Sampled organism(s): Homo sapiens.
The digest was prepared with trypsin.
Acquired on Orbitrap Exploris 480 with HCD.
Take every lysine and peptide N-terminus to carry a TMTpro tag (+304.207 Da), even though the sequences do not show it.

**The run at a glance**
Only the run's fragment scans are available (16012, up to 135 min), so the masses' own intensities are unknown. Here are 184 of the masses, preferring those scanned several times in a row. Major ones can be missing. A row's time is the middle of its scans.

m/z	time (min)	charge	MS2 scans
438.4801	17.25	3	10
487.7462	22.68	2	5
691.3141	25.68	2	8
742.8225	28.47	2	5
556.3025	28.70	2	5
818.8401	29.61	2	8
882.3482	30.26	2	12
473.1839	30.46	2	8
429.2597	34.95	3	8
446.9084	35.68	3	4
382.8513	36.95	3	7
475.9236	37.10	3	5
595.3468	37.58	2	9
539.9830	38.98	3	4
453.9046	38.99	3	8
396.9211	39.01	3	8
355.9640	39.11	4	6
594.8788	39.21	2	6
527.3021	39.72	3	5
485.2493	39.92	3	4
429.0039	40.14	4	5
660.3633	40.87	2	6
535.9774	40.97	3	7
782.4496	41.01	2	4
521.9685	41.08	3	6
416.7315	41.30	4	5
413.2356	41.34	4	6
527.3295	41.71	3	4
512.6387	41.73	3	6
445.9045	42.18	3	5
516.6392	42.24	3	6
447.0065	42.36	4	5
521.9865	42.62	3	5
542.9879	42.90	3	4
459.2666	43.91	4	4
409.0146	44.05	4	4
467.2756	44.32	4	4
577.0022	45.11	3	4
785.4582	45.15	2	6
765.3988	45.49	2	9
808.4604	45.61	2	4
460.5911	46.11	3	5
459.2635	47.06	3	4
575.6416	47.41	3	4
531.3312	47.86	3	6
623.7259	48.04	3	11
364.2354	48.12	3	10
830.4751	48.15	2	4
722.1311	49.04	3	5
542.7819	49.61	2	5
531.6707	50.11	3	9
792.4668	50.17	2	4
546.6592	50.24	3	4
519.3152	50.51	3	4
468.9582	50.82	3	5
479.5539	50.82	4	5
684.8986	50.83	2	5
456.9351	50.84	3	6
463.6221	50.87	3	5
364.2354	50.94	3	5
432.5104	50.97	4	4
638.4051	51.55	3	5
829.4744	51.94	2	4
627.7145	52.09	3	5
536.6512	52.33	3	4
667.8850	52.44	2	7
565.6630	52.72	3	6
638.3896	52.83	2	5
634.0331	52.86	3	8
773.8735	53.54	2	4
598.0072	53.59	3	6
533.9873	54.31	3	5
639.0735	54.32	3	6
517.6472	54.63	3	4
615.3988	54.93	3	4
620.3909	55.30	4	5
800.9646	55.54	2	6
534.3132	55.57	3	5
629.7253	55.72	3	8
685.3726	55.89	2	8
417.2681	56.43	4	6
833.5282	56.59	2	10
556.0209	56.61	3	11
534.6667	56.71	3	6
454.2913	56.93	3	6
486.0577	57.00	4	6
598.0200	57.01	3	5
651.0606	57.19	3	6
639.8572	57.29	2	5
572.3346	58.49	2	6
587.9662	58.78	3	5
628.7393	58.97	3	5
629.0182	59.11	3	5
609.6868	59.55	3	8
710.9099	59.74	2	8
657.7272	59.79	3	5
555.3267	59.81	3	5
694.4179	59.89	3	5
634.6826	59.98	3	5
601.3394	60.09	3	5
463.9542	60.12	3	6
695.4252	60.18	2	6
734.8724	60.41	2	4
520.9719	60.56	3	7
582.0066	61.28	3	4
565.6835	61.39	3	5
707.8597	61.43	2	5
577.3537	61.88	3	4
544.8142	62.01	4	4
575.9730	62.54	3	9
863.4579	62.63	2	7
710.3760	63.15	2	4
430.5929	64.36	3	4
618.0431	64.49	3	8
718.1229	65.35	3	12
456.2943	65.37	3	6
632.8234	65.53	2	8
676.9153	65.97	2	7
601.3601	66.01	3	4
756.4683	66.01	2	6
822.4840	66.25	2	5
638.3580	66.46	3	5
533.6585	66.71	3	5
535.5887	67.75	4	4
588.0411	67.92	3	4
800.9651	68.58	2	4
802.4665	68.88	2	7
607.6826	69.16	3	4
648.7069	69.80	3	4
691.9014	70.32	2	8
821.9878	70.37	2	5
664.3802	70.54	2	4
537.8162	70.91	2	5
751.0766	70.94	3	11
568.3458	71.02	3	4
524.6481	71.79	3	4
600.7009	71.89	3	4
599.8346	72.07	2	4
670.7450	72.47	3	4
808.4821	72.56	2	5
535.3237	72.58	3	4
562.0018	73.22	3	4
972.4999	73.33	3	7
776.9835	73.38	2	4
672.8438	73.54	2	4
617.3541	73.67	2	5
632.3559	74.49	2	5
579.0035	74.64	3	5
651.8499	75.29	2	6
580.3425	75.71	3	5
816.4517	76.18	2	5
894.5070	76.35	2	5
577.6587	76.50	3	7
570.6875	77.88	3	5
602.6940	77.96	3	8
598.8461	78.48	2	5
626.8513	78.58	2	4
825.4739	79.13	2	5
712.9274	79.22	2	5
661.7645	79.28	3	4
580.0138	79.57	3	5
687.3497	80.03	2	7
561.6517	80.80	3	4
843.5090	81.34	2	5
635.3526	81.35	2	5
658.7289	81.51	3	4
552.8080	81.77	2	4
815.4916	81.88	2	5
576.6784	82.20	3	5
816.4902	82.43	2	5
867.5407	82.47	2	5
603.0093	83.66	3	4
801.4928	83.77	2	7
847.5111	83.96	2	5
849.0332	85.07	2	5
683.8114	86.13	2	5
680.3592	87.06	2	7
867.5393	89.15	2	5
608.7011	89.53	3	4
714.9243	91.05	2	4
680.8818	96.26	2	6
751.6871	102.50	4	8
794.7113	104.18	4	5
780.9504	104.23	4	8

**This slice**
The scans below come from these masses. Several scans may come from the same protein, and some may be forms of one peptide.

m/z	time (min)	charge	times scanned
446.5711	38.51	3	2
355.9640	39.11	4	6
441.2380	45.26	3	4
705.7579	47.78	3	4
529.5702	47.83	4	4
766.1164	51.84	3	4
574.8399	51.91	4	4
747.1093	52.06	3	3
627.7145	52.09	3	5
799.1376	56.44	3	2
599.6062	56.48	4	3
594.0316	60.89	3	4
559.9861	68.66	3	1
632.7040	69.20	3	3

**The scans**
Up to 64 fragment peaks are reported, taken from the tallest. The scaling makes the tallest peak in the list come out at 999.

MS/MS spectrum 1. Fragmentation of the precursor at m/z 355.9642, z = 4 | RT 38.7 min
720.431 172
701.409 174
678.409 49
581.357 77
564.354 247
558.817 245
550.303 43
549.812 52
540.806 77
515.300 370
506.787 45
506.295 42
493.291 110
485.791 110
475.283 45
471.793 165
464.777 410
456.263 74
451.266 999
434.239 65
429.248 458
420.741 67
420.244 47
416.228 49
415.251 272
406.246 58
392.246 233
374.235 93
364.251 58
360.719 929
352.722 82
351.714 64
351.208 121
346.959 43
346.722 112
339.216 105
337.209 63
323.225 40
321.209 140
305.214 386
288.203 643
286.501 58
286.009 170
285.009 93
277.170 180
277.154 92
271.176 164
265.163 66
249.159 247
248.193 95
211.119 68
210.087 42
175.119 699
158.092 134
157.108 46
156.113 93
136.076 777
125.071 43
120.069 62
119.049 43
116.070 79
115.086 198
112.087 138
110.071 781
Fragment annotation: 175.119 is y1, 288.203 is y2, 451.266 is y3, 564.354 is y4, 701.409 is y5, 351.208 is y5++, 464.777 is y7++, 515.300 is y8++, 392.246 is b1, 493.291 is b2, 720.431 is b4, 360.719 is b4++, 429.248 is b5++, 286.501 is b5+++, 485.791 is b6++, 157.108 is y1-H2O, 158.092 is y1-NH3, 271.176 is y2-NH3, 434.239 is y3-NH3, 456.263 is y7-NH3++, 506.295 is y8-H2O++, 506.787 is y8-NH3++, 475.283 is b2-H2O, 420.244 is b5-H2O++, 364.251 is a1, 249.159 is int. LY-CO, 277.154 is int. LY, 110.071 is imm(H), 112.087 is imm(R-NH3), 136.076 is imm(Y), 305.214 is tag ion
Match: STARHLYLR (confidence 0.99)

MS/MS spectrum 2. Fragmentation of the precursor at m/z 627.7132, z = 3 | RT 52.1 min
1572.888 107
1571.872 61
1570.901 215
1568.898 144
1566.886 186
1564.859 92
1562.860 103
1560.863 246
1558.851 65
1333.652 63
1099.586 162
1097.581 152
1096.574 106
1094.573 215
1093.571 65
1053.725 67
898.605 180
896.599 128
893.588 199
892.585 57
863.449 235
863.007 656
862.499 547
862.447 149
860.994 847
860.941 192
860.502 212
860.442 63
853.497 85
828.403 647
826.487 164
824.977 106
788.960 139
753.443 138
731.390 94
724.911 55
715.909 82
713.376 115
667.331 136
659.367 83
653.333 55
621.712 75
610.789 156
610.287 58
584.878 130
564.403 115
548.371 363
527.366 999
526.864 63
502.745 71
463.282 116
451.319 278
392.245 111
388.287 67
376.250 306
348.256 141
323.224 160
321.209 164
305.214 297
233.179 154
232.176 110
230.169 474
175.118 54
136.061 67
Fragment annotation: 451.319 is y1, 564.403 is y2, 1053.725 is y4, 527.366 is y4++, 584.878 is y5++, 753.443 is y8++, 376.250 is b1, 463.282 is b2, 713.376 is b4, 828.403 is b5, 659.367 is b7++, 715.909 is b8++, 348.256 is a1, 621.712 is precursor-H2O+++, 305.214 is tag ion
Match: ASYSDGKLK (confidence 0.99)

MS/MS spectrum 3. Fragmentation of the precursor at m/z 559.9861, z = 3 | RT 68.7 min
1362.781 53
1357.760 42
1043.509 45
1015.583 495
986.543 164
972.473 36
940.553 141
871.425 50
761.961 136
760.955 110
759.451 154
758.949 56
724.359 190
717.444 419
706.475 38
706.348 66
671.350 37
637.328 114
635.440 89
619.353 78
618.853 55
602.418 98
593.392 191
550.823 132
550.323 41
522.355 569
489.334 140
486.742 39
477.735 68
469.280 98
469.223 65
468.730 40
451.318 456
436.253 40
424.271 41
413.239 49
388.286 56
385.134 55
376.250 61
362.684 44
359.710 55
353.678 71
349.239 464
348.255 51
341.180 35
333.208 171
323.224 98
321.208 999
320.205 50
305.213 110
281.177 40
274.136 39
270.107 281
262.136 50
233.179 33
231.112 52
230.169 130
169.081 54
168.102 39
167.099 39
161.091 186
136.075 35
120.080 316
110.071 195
Fragment annotation: 451.318 is y1, 522.355 is y2, 635.440 is y3, 706.475 is y4, 436.253 is b1, 637.328 is b3, 724.359 is b4, 871.425 is b5, 972.473 is b6, 1043.509 is b7, 706.348 is b4-H2O, 120.080 is imm(F), 305.213 is tag ion
Match: MSNSFTAIAK (confidence 0.99)

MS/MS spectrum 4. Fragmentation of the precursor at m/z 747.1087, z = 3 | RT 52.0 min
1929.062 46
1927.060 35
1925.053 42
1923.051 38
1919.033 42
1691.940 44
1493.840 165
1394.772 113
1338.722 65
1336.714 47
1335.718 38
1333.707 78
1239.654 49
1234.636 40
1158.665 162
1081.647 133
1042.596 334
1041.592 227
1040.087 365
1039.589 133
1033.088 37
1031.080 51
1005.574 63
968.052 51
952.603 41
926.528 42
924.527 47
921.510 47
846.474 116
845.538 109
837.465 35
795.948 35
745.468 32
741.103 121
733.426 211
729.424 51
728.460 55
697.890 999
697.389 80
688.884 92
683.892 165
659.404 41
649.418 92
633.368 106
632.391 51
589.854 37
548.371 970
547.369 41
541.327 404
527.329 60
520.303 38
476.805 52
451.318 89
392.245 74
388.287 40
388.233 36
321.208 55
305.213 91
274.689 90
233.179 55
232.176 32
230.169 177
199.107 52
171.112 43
Fragment annotation: 451.318 is y1, 548.371 is y2, 274.689 is y2++, 649.418 is y3, 845.538 is y5, 1158.665 is y8, 392.245 is b1, 520.303 is b2, 952.603 is b3, 476.805 is b3++, 1081.647 is b4, 541.327 is b4++, 589.854 is b5++, 633.368 is b6++, 1394.772 is b7, 697.890 is b7++, 1493.840 is b8, 795.948 is b9++, 1691.940 is b10, 846.474 is b10++, 632.391 is y3-NH3, 728.460 is y4-H2O, 688.884 is b7-H2O++, 837.465 is b10-H2O++, 741.103 is precursor-H2O+++, 171.112 is int. PT-CO, 199.107 is int. PT, 659.404 is int. KEP, 305.213 is tag ion
Match: SQKEPSEVPTPK (confidence 0.99)

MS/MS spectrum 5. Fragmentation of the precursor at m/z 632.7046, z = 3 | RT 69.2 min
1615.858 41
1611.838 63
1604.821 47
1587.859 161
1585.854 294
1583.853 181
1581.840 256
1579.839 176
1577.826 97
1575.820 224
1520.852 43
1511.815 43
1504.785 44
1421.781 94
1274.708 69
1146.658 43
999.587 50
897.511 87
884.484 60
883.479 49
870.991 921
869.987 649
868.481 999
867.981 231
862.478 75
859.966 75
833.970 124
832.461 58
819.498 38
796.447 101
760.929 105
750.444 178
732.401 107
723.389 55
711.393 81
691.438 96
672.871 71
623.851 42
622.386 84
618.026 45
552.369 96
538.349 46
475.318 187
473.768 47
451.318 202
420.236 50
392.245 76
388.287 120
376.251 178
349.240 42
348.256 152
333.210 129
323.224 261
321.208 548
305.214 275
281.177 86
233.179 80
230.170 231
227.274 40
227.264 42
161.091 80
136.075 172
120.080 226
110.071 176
Fragment annotation: 451.318 is y1, 552.369 is y2, 999.587 is y5, 1146.658 is y6, 1274.708 is y7, 1421.781 is y8, 711.393 is y8++, 1520.852 is y9, 760.929 is y9++, 376.251 is b1, 475.318 is b2, 622.386 is b3, 750.444 is b4, 897.511 is b5, 672.871 is b8++, 723.389 is b9++, 691.438 is y3-NH3, 819.498 is y4-NH3, 348.256 is a1, 120.080 is imm(F), 136.075 is imm(Y), 305.214 is tag ion
Match: AVFQFYQRTK (confidence 0.99)

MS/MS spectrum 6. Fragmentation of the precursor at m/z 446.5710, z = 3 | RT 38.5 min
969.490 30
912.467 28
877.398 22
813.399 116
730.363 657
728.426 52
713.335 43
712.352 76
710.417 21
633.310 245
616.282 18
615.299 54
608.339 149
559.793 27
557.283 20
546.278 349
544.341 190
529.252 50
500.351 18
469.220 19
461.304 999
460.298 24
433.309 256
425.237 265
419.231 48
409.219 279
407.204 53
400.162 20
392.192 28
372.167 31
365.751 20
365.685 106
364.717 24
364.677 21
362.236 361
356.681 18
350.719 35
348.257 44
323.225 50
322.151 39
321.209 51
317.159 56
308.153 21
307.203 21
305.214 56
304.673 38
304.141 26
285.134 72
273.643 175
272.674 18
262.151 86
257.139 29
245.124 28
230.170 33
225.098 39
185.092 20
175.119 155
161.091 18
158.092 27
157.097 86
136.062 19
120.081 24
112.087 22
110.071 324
Fragment annotation: 175.119 is y1, 262.151 is y2, 409.219 is y3, 546.278 is y4, 273.643 is y4++, 633.310 is y5, 317.159 is y5++, 730.363 is y6, 365.685 is y6++, 877.398 is y7, 362.236 is b1, 461.304 is b2, 608.339 is b3, 158.092 is y1-NH3, 245.124 is y2-NH3, 392.192 is y3-NH3, 529.252 is y4-NH3, 615.299 is y5-H2O, 616.282 is y5-NH3, 308.153 is y5-H2O++, 712.352 is y6-H2O, 713.335 is y6-NH3, 356.681 is y6-H2O++, 813.399 is y7-CH4SO, 912.467 is y8-CH4SO, 544.341 is b3-CH4SO, 728.426 is b5-CH4SO, 433.309 is a2, 425.237 is precursor-CH4SO+++, 157.097 is int. PS-CO, 185.092 is int. PS, 225.098 is int. SH, 257.139 is int. HF-CO, 285.134 is int. HF, 304.141 is int. PSH-H2O, 322.151 is int. PSH, 372.167 is int. SHF, 469.220 is int. PSHF, 110.071 is imm(H), 112.087 is imm(R-NH3), 120.081 is imm(F), 305.214 is tag ion
Match: GVM[Oxidation]PSHFSR (confidence 0.99)

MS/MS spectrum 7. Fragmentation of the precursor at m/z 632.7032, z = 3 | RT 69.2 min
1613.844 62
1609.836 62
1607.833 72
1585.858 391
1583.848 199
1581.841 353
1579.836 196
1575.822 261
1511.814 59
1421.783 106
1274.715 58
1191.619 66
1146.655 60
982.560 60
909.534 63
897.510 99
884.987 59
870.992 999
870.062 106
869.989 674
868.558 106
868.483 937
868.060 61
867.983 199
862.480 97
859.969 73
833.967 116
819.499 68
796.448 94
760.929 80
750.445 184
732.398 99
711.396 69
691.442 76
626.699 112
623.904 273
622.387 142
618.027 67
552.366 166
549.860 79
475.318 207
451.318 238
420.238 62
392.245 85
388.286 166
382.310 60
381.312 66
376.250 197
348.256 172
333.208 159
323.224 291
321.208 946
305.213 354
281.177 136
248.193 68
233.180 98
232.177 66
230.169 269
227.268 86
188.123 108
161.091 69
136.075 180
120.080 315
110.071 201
Same precursor as scan 5 and at about the same time. Shared peaks include scan 5's b5, y1, y2, y6, y7, y8, y8++ and y9++.
Fragment annotation: 451.318 is y1, 552.366 is y2, 1146.655 is y6, 1274.715 is y7, 1421.783 is y8, 711.396 is y8++, 760.929 is y9++, 376.250 is b1, 475.318 is b2, 622.387 is b3, 750.445 is b4, 897.510 is b5, 691.442 is y3-NH3, 819.499 is y4-NH3, 982.560 is y5-NH3, 348.256 is a1, 626.699 is precursor-H2O+++, 120.080 is imm(F), 136.075 is imm(Y), 305.213 is tag ion
Match: AVFQFYQRTK (confidence 0.99)

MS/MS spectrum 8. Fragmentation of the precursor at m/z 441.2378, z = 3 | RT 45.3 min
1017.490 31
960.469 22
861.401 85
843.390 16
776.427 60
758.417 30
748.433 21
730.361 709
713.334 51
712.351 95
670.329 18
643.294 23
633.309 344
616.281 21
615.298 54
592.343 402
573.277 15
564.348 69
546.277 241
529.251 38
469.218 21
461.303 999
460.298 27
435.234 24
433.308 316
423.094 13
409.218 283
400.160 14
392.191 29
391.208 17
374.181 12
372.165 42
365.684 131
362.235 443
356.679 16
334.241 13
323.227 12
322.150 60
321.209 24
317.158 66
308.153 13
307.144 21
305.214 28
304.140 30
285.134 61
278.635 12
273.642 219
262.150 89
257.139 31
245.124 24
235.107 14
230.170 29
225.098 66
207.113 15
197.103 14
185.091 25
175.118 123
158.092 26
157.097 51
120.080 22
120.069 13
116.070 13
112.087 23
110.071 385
Compared with scan 6, the neutral mass is about 16.00 Da lighter. Shared peaks include scan 6's y2, y3, y4, y4++, y5, y5++, y6 and y6++. Moved by the same mass: that scan's b3 to 592.343, y7 to 861.401.
Fragment annotation: 175.118 is y1, 262.150 is y2, 409.218 is y3, 546.277 is y4, 273.642 is y4++, 633.309 is y5, 317.158 is y5++, 730.361 is y6, 365.684 is y6++, 861.401 is y7, 960.469 is y8, 362.235 is b1, 461.303 is b2, 592.343 is b3, 776.427 is b5, 158.092 is y1-NH3, 245.124 is y2-NH3, 391.208 is y3-H2O, 392.191 is y3-NH3, 529.251 is y4-NH3, 615.298 is y5-H2O, 616.281 is y5-NH3, 308.153 is y5-H2O++, 712.351 is y6-H2O, 713.334 is y6-NH3, 356.679 is y6-H2O++, 843.390 is y7-H2O, 758.417 is b5-H2O, 334.241 is a1, 433.308 is a2, 564.348 is a3, 748.433 is a5, 435.234 is precursor-H2O+++, 157.097 is int. PS-CO, 185.091 is int. PS, 197.103 is int. SH-CO, 207.113 is int. FS-CO, 225.098 is int. SH, 235.107 is int. FS, 257.139 is int. HF-CO, 285.134 is int. HF, 304.140 is int. PSH-H2O, 322.150 is int. PSH, 372.165 is int. SHF, 469.218 is int. PSHF, 110.071 is imm(H), 112.087 is imm(R-NH3), 120.080 is imm(F), 305.214 is tag ion
Match: GVMPSHFSR (confidence 0.99)

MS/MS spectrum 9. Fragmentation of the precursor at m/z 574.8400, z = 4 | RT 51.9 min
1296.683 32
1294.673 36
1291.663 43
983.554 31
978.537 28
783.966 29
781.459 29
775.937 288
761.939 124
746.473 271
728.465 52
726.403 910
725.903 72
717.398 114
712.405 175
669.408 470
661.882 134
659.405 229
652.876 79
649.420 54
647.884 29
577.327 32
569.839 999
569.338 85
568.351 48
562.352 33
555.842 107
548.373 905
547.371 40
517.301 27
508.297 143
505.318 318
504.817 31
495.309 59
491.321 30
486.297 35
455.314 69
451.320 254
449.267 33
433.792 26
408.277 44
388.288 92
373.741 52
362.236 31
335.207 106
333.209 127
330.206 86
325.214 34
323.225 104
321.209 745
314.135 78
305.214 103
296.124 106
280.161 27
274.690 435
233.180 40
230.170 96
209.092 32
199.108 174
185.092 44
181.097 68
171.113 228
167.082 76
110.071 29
Relative to scan 4, the neutral mass is about 57.03 Da heavier. Shared peaks include scan 4's y1, y2, y2++ and y3. Shifted by that mass, divided by the ion's charge: scan 4's b1 to 449.267 (b2 here), b2 to 577.327 (b3 here), b3++ to 505.318 (b4++ here), b4++ to 569.839 (b5++ here), b6++ to 661.882 (b7++ here).
Fragment annotation: 451.320 is y1, 548.373 is y2, 274.690 is y2++, 649.420 is y3, 325.214 is y3++, 746.473 is y4, 373.741 is y4++, 362.236 is b1, 449.267 is b2, 577.327 is b3, 505.318 is b4++, 569.839 is b5++, 661.882 is b7++, 726.403 is b8++, 775.937 is b9++, 728.465 is y4-H2O, 652.876 is b7-H2O++, 717.398 is b8-H2O++, 167.082 is int. PS-H2O, 171.113 is int. PT-CO, 181.097 is int. PT-H2O, 185.092 is int. PS, 199.108 is int. PT, 296.124 is int. EPS-H2O, 314.135 is int. EPS, 562.352 is int. KE, 659.405 is int. KEP, 305.214 is tag ion
Match: GSQKEPSEVPTPK (confidence 0.99)

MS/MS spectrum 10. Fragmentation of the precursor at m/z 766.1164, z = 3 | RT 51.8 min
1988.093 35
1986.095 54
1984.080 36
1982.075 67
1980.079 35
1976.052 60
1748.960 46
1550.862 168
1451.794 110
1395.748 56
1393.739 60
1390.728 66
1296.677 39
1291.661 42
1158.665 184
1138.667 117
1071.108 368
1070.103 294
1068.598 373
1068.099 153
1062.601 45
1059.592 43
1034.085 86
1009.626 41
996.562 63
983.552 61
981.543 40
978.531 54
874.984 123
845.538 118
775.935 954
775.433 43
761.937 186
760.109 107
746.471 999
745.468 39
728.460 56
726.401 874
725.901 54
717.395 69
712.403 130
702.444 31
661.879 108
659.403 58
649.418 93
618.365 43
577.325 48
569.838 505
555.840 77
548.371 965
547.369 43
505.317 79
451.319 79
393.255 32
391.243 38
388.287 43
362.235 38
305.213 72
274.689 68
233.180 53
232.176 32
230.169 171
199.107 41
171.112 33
Same neutral mass as scan 9, at another charge and at about the same time. Shared peaks include scan 9's b7++, b8++, b9++, y1, y2, y2++, y3 and y4.
Fragment annotation: 451.319 is y1, 548.371 is y2, 274.689 is y2++, 649.418 is y3, 746.471 is y4, 845.538 is y5, 1158.665 is y8, 362.235 is b1, 577.325 is b3, 1009.626 is b4, 505.317 is b4++, 1138.667 is b5, 569.838 is b5++, 618.365 is b6++, 661.879 is b7++, 1451.794 is b8, 726.401 is b8++, 1550.862 is b9, 775.935 is b9++, 1748.960 is b11, 874.984 is b11++, 728.460 is y4-H2O, 717.395 is b8-H2O++, 760.109 is precursor-H2O+++, 171.112 is int. PT-CO, 199.107 is int. PT, 659.403 is int. KEP, 305.213 is tag ion
Match: GSQKEPSEVPTPK (confidence 0.99)

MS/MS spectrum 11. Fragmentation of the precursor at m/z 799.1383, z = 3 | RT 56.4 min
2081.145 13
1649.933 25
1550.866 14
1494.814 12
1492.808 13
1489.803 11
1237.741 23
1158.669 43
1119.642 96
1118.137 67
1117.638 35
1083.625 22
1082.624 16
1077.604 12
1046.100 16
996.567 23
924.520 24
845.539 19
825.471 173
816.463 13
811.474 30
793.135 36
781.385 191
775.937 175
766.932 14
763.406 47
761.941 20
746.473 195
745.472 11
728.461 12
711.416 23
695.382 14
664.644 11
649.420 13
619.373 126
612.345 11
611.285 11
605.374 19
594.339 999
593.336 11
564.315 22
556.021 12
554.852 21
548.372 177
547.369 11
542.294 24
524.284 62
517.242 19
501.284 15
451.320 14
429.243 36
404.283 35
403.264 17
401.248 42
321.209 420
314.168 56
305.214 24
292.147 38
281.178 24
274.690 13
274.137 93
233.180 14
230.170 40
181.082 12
Relative to scan 9, the neutral mass is about 99.06 Da heavier. Recurring here: that scan's y1, y2, y2++, y3 and y4. Moved by the same mass, divided by the ion's charge: scan 9's b4++ to 554.852 (b5++ here), b5++ to 619.373 (b6++ here), b7++ to 711.416 (b8++ here), b8++ to 775.937 (b9++ here), b9++ to 825.471 (b10++ here).
Fragment annotation: 451.320 is y1, 548.372 is y2, 274.690 is y2++, 649.420 is y3, 746.473 is y4, 845.539 is y5, 1158.669 is y8, 996.567 is y13++, 404.283 is b1, 554.852 is b5++, 1237.741 is b6, 619.373 is b6++, 711.416 is b8++, 1550.866 is b9, 775.937 is b9++, 1649.933 is b10, 825.471 is b10++, 924.520 is b12++, 728.461 is y4-H2O, 766.932 is b9-H2O++, 816.463 is b10-H2O++, 793.135 is precursor-H2O+++, 305.214 is tag ion
Match: VGSQKEPSEVPTPK (confidence 0.99)

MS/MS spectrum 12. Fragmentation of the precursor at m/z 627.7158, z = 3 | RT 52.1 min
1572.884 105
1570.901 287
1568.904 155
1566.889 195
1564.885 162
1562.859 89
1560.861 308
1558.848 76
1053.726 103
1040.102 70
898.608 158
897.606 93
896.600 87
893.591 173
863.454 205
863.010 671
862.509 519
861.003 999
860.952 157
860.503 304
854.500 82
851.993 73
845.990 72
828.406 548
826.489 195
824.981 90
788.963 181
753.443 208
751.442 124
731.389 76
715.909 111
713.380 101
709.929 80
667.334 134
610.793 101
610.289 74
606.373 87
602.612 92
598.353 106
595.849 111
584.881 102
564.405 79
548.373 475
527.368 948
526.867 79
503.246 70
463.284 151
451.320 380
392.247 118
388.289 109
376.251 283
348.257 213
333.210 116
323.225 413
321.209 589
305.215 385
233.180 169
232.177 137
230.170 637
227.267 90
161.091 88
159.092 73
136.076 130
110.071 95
The same precursor as scan 2 and at about the same time. Recurring here: scan 2's b5, b8++, y1, y2, y4, y4++, y5++ and y8++.
Fragment annotation: 451.320 is y1, 564.405 is y2, 1053.726 is y4, 527.368 is y4++, 584.881 is y5++, 709.929 is y7++, 753.443 is y8++, 376.251 is b1, 463.284 is b2, 713.380 is b4, 828.406 is b5, 715.909 is b8++, 348.257 is a1, 598.353 is a3, 136.076 is imm(Y), 305.215 is tag ion
Match: ASYSDGKLK (confidence 0.95)

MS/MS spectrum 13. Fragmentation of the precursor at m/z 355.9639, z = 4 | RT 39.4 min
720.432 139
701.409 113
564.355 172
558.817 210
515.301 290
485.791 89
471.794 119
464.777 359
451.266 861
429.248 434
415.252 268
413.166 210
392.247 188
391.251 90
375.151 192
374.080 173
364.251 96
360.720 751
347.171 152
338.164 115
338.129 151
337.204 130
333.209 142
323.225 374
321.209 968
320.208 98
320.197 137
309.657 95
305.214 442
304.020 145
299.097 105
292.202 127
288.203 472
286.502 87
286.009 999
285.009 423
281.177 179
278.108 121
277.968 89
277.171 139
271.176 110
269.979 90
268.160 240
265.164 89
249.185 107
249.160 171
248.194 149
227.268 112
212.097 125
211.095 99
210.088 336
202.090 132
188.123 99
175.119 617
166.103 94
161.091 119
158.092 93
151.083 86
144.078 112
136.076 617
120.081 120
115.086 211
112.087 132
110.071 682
Same precursor as scan 1. The peaks in common include that scan's b6++, y1, y2, y3, y4, y5, y7++ and y8++.
Fragment annotation: 175.119 is y1, 288.203 is y2, 451.266 is y3, 564.355 is y4, 701.409 is y5, 464.777 is y7++, 515.301 is y8++, 392.247 is b1, 720.432 is b4, 360.720 is b4++, 429.248 is b5++, 286.502 is b5+++, 485.791 is b6++, 158.092 is y1-NH3, 271.176 is y2-NH3, 364.251 is a1, 110.071 is imm(H), 112.087 is imm(R-NH3), 136.076 is imm(Y), 305.214 is tag ion
Match: STARHLYLR (confidence 0.99)

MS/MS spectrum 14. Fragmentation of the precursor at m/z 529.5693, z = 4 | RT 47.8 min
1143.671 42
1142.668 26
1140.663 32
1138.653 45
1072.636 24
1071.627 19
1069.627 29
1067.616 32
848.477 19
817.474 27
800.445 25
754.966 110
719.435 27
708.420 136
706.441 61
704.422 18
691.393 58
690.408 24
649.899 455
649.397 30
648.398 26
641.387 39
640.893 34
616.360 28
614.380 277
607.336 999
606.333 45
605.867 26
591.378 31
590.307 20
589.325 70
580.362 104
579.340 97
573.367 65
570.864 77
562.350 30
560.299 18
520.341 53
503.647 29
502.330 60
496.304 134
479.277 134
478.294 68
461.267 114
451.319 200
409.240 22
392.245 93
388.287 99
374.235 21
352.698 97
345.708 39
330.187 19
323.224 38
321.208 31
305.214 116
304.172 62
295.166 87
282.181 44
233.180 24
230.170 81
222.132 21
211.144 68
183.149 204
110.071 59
Fragment annotation: 451.319 is y1, 580.362 is y2, 708.420 is y3, 570.864 is y4++, 614.380 is y5++, 649.899 is y6++, 706.441 is y7++, 754.966 is y8++, 503.647 is y8+++, 392.245 is b1, 479.277 is b2, 607.336 is b3, 817.474 is b5, 704.422 is b8++, 562.350 is y2-H2O, 690.408 is y3-H2O, 691.393 is y3-NH3, 345.708 is y3-H2O++, 605.867 is y5-NH3++, 640.893 is y6-H2O++, 641.387 is y6-NH3++, 461.267 is b2-H2O, 589.325 is b3-H2O, 590.307 is b3-NH3, 800.445 is b5-NH3, 579.340 is a3, 183.149 is int. PL-CO, 211.144 is int. PL, 282.181 is int. PLA, 502.330 is int. SK-H2O, 520.341 is int. SK, 573.367 is int. ASK-H2O, 591.378 is int. ASK, 648.398 is int. SKQ, 719.435 is int. ASKQ, 305.214 is tag ion
Match: SSQPLASKQEK (confidence 0.99)

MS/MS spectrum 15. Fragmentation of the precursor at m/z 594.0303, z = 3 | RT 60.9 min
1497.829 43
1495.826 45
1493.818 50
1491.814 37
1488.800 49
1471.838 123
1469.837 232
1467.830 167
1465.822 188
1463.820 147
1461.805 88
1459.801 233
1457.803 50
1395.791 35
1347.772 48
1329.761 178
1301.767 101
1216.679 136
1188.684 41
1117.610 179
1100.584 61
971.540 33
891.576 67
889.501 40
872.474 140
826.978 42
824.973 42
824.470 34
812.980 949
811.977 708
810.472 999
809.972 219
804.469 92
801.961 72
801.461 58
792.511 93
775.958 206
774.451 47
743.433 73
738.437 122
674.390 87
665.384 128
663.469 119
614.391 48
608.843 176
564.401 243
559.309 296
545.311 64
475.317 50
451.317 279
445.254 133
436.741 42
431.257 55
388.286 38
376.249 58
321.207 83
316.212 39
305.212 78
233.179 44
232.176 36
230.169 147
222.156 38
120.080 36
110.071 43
Fragment annotation: 451.317 is y1, 564.401 is y2, 663.469 is y3, 792.511 is y4, 891.576 is y5, 889.501 is b5, 445.254 is b5++, 1117.610 is b7, 559.309 is b7++, 1216.679 is b8, 608.843 is b8++, 1329.761 is b9, 665.384 is b9++, 743.433 is b4-NH3, 872.474 is b5-NH3, 436.741 is b5-NH3++, 971.540 is b6-NH3, 1100.584 is b7-NH3, 1188.684 is a8, 1301.767 is a9, 305.212 is tag ion
Match: IREGQ[Deamidated]VEVLK (confidence 0.95)

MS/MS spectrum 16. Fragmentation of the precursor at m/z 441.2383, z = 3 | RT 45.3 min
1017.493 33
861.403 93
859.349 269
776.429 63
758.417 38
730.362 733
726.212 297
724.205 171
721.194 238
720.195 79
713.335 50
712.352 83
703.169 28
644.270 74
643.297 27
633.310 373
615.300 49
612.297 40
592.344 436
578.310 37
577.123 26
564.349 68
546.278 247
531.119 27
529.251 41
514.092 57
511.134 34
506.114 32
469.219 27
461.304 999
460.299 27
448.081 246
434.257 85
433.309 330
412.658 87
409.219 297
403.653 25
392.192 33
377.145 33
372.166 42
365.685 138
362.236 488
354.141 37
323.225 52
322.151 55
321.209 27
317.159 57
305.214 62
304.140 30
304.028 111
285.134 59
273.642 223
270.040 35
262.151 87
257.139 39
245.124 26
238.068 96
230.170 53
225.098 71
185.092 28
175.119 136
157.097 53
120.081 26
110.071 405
Same precursor as scan 8 and at about the same time. The peaks in common include scan 8's y3, y4, y4++, y5, y5++, y6, y6++ and y7.
Fragment annotation: 175.119 is y1, 262.151 is y2, 409.219 is y3, 546.278 is y4, 273.642 is y4++, 633.310 is y5, 317.159 is y5++, 730.362 is y6, 365.685 is y6++, 861.403 is y7, 362.236 is b1, 461.304 is b2, 592.344 is b3, 776.429 is b5, 245.124 is y2-NH3, 392.192 is y3-NH3, 529.251 is y4-NH3, 615.300 is y5-H2O, 712.352 is y6-H2O, 713.335 is y6-NH3, 758.417 is b5-H2O, 433.309 is a2, 564.349 is a3, 157.097 is int. PS-CO, 185.092 is int. PS, 225.098 is int. SH, 257.139 is int. HF-CO, 285.134 is int. HF, 304.140 is int. PSH-H2O, 322.151 is int. PSH, 372.166 is int. SHF, 469.219 is int. PSHF, 110.071 is imm(H), 120.081 is imm(F), 305.214 is tag ion
Match: GVMPSHFSR (confidence 0.99)

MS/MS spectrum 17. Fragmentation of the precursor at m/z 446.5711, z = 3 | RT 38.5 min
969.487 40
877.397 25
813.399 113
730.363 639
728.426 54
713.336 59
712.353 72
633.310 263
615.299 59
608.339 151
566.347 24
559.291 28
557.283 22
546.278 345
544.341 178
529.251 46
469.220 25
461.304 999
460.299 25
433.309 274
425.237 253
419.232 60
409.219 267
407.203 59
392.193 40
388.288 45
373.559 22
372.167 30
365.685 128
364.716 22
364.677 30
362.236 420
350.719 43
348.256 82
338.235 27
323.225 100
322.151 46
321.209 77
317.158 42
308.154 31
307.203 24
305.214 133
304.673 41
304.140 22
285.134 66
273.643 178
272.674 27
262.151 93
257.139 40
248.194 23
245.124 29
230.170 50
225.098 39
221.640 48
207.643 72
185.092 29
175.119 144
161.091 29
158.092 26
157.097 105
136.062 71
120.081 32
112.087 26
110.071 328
The same precursor as scan 6 and at about the same time. The peaks in common include that scan's y3, y4, y4++, y5, y5++, y6, y6++ and y7.
Fragment annotation: 175.119 is y1, 262.151 is y2, 409.219 is y3, 546.278 is y4, 273.643 is y4++, 633.310 is y5, 317.158 is y5++, 730.363 is y6, 365.685 is y6++, 877.397 is y7, 362.236 is b1, 461.304 is b2, 608.339 is b3, 158.092 is y1-NH3, 245.124 is y2-NH3, 392.193 is y3-NH3, 529.251 is y4-NH3, 615.299 is y5-H2O, 308.154 is y5-H2O++, 712.353 is y6-H2O, 713.336 is y6-NH3, 813.399 is y7-CH4SO, 544.341 is b3-CH4SO, 728.426 is b5-CH4SO, 433.309 is a2, 425.237 is precursor-CH4SO+++, 157.097 is int. PS-CO, 185.092 is int. PS, 225.098 is int. SH, 257.139 is int. HF-CO, 285.134 is int. HF, 304.140 is int. PSH-H2O, 322.151 is int. PSH, 372.167 is int. SHF, 469.220 is int. PSHF, 110.071 is imm(H), 112.087 is imm(R-NH3), 120.081 is imm(F), 305.214 is tag ion
Match: GVM[Oxidation]PSHFSR (confidence 0.99)

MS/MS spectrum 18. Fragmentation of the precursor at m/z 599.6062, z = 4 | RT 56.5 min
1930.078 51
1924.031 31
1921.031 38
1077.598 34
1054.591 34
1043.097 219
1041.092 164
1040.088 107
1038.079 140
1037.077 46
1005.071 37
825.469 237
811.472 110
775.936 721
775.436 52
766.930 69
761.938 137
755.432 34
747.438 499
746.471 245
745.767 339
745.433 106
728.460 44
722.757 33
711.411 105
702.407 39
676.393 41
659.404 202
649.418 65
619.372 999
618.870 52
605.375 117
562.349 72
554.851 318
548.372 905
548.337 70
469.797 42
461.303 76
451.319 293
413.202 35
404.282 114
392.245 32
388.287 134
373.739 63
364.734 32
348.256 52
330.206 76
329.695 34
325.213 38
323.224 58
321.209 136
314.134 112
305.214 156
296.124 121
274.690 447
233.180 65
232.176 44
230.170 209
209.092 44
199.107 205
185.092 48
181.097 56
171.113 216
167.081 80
Same neutral mass as scan 11, at another charge and at about the same time. The peaks in common include that scan's b8++, b9++, b10++, y1, y2, y2++, y3 and y4.
Fragment annotation: 451.319 is y1, 548.372 is y2, 274.690 is y2++, 649.418 is y3, 325.213 is y3++, 746.471 is y4, 373.739 is y4++, 404.282 is b1, 461.303 is b2, 548.337 is b3, 676.393 is b4, 554.851 is b5++, 619.372 is b6++, 711.411 is b8++, 775.936 is b9++, 825.469 is b10++, 728.460 is y4-H2O, 364.734 is y4-H2O++, 702.407 is b8-H2O++, 766.930 is b9-H2O++, 167.081 is int. PS-H2O, 171.113 is int. PT-CO, 181.097 is int. PT-H2O, 185.092 is int. PS, 199.107 is int. PT, 296.124 is int. EPS-H2O, 314.134 is int. EPS, 413.202 is int. PSEV, 562.349 is int. KE, 659.404 is int. KEP, 305.214 is tag ion
Match: VGSQKEPSEVPTPK (confidence 0.99)

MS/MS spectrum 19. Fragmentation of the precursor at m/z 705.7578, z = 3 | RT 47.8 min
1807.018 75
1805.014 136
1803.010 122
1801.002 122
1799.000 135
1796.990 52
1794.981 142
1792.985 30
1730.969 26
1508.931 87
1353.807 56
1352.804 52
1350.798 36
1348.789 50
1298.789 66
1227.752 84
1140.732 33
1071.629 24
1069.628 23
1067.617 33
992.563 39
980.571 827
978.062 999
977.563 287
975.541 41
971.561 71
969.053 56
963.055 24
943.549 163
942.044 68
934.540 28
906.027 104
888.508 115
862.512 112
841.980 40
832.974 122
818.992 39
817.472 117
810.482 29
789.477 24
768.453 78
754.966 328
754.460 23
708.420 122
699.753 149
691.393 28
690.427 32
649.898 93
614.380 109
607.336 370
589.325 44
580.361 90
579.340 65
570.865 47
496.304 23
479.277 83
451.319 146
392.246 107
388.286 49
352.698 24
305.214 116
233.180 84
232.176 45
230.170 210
Same neutral mass as scan 14, at another charge and at about the same time. Shared peaks include that scan's b5, y1, y2, y3, y4++, y5++, y6++ and y8++.
Fragment annotation: 451.319 is y1, 580.361 is y2, 708.420 is y3, 570.865 is y4++, 1227.752 is y5, 614.380 is y5++, 1298.789 is y6, 649.898 is y6++, 1508.931 is y8, 754.966 is y8++, 818.992 is y9++, 862.512 is y10++, 392.246 is b1, 479.277 is b2, 607.336 is b3, 817.472 is b5, 888.508 is b6, 975.541 is b7, 768.453 is b9++, 832.974 is b10++, 691.393 is y3-NH3, 810.482 is y9-NH3++, 589.325 is b3-H2O, 579.340 is a3, 789.477 is a5, 699.753 is precursor-H2O+++, 305.214 is tag ion
Match: SSQPLASKQEK (confidence 0.99)

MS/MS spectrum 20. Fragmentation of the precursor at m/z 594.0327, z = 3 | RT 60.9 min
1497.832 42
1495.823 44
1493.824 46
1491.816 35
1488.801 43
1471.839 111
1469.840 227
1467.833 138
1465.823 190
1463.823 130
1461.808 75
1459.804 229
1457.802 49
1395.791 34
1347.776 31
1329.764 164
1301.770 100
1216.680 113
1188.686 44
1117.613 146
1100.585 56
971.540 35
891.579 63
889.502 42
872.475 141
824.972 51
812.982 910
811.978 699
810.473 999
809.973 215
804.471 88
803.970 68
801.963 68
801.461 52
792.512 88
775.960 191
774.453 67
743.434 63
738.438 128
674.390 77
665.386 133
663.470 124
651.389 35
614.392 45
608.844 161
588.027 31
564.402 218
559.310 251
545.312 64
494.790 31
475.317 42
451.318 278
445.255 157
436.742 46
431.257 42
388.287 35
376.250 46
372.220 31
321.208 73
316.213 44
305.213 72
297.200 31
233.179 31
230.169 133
Same precursor as scan 15 and at about the same time. Recurring here: scan 15's b8++, b9, b9++, y1, y2, y3, y4 and y5.
Fragment annotation: 451.318 is y1, 564.402 is y2, 663.470 is y3, 792.512 is y4, 891.579 is y5, 889.502 is b5, 445.255 is b5++, 494.790 is b6++, 1117.613 is b7, 559.310 is b7++, 1216.680 is b8, 608.844 is b8++, 1329.764 is b9, 665.386 is b9++, 743.434 is b4-NH3, 372.220 is b4-NH3++, 872.475 is b5-NH3, 436.742 is b5-NH3++, 971.540 is b6-NH3, 1100.585 is b7-NH3, 1188.686 is a8, 1301.770 is a9, 588.027 is precursor-H2O+++, 305.213 is tag ion
Match: IREGQ[Deamidated]VEVLK (confidence 0.95)

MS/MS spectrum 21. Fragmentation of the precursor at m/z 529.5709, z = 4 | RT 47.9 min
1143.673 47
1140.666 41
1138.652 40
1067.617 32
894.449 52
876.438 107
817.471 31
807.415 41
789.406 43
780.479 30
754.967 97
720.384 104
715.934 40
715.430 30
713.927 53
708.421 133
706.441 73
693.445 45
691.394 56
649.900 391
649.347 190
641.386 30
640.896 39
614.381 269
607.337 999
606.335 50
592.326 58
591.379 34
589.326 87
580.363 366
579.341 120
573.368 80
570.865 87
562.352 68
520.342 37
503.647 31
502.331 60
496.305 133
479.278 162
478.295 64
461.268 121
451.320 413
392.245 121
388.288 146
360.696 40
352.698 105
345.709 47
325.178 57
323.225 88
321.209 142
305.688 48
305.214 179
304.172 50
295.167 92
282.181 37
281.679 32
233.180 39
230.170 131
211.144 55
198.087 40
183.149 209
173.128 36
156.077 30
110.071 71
The same neutral mass as scan 19, in a different charge state and at about the same time. The peaks in common include scan 19's b5, y1, y2, y3, y4++, y5++, y6++ and y8++.
Fragment annotation: 451.320 is y1, 580.363 is y2, 708.421 is y3, 570.865 is y4++, 614.381 is y5++, 649.900 is y6++, 706.441 is y7++, 754.967 is y8++, 503.647 is y8+++, 392.245 is b1, 479.278 is b2, 607.337 is b3, 817.471 is b5, 562.352 is y2-H2O, 281.679 is y2-H2O++, 691.394 is y3-NH3, 345.709 is y3-H2O++, 640.896 is y6-H2O++, 641.386 is y6-NH3++, 461.268 is b2-H2O, 589.326 is b3-H2O, 579.341 is a3, 183.149 is int. PL-CO, 211.144 is int. PL, 282.181 is int. PLA, 502.331 is int. SK-H2O, 520.342 is int. SK, 573.368 is int. ASK-H2O, 591.379 is int. ASK, 305.214 is tag ion
Match: SSQPLASKQEK (confidence 0.99)

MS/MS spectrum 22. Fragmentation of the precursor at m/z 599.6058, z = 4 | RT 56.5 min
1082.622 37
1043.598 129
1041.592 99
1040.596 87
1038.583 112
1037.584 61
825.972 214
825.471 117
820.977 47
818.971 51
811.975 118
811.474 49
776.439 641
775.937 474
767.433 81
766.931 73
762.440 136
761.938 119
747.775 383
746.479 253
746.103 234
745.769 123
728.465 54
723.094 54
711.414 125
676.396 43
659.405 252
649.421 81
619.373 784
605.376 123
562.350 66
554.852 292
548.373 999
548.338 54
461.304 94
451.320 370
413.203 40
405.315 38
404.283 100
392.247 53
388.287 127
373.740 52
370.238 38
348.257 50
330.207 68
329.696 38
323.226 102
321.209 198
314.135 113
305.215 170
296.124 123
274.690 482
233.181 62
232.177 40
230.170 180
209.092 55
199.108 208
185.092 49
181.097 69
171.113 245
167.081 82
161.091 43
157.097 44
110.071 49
Same neutral mass as scan 11, at another charge and at about the same time. Shared peaks include that scan's b8++, b9++, b10++, y1, y2, y2++, y3 and y4.
Fragment annotation: 451.320 is y1, 548.373 is y2, 274.690 is y2++, 649.421 is y3, 746.479 is y4, 373.740 is y4++, 404.283 is b1, 461.304 is b2, 548.338 is b3, 676.396 is b4, 554.852 is b5++, 619.373 is b6++, 711.414 is b8++, 775.937 is b9++, 825.471 is b10++, 728.465 is y4-H2O, 1043.598 is y7-H2O, 766.931 is b9-H2O++, 157.097 is int. PS-CO, 167.081 is int. PS-H2O, 171.113 is int. PT-CO, 181.097 is int. PT-H2O, 185.092 is int. PS, 199.108 is int. PT, 296.124 is int. EPS-H2O, 314.135 is int. EPS, 413.203 is int. PSEV, 562.350 is int. KE, 659.405 is int. KEP, 305.215 is tag ion, 767.433 is b9-H2O++ M+1, 776.439 is b9++ M+1, 825.972 is b10++ M+1
Match: VGSQKEPSEVPTPK (confidence 0.99)

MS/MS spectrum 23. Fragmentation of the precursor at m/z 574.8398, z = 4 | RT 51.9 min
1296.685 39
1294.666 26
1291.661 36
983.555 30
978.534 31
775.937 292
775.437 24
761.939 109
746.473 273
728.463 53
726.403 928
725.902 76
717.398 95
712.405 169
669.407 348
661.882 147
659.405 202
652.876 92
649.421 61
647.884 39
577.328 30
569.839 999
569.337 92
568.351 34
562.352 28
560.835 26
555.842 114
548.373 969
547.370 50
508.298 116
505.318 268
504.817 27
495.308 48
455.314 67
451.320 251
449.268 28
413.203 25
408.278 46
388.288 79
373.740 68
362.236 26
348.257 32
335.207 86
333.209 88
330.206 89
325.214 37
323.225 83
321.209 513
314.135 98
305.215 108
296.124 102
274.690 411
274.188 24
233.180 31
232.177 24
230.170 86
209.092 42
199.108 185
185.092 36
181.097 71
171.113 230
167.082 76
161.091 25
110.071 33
The same precursor as scan 9 and at about the same time. Recurring here: scan 9's b9++, y1, y2, y2++, y3, y3++, y4 and y4++.
Fragment annotation: 451.320 is y1, 548.373 is y2, 274.690 is y2++, 649.421 is y3, 325.214 is y3++, 746.473 is y4, 373.740 is y4++, 362.236 is b1, 449.268 is b2, 577.328 is b3, 505.318 is b4++, 569.839 is b5++, 661.882 is b7++, 726.403 is b8++, 775.937 is b9++, 728.463 is y4-H2O, 560.835 is b5-H2O++, 652.876 is b7-H2O++, 717.398 is b8-H2O++, 167.082 is int. PS-H2O, 171.113 is int. PT-CO, 181.097 is int. PT-H2O, 185.092 is int. PS, 199.108 is int. PT, 296.124 is int. EPS-H2O, 314.135 is int. EPS, 413.203 is int. PSEV, 562.352 is int. KE, 659.405 is int. KEP, 305.215 is tag ion
Match: GSQKEPSEVPTPK (confidence 0.99)

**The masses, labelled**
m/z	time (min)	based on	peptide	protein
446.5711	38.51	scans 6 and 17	GVM[Oxidation]PSHFSR	RPS19
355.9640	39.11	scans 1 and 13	STARHLYLR	RPS19
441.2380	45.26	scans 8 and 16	GVMPSHFSR	RPS19
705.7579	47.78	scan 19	SSQPLASKQEK	HMGA1
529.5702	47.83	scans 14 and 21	SSQPLASKQEK	HMGA1
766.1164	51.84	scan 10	GSQKEPSEVPTPK	HMGA1
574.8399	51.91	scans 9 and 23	GSQKEPSEVPTPK	HMGA1
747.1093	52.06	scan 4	SQKEPSEVPTPK	HMGA1
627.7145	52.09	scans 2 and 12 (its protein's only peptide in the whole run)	ASYSDGKLK	MLH1 (rests on one peptide)
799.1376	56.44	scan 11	VGSQKEPSEVPTPK	HMGA1
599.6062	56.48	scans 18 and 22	VGSQKEPSEVPTPK	HMGA1
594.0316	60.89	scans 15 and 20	IREGQ[Deamidated]VEVLK	CAVIN1
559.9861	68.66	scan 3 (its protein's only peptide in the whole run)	MSNSFTAIAK	VEPH1 (rests on one peptide)
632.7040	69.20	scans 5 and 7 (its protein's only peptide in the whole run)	AVFQFYQRTK	DUSP23 (rests on one peptide)

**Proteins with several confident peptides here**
- Scans 1, 6, 8, 13, 16 and 17: 2 peptides of Small ribosomal subunit protein eS19 (RPS19, P39019). These scans cover residues 59-67 and 86-94 of its 145 residues.
- Scans 4, 9, 10, 11, 14, 18, 19, 21, 22 and 23: 4 peptides of High mobility group protein HMG-I/HMG-Y (HMGA1, P17096). These scans cover residues 8-18 and 42-55 of its 107 residues.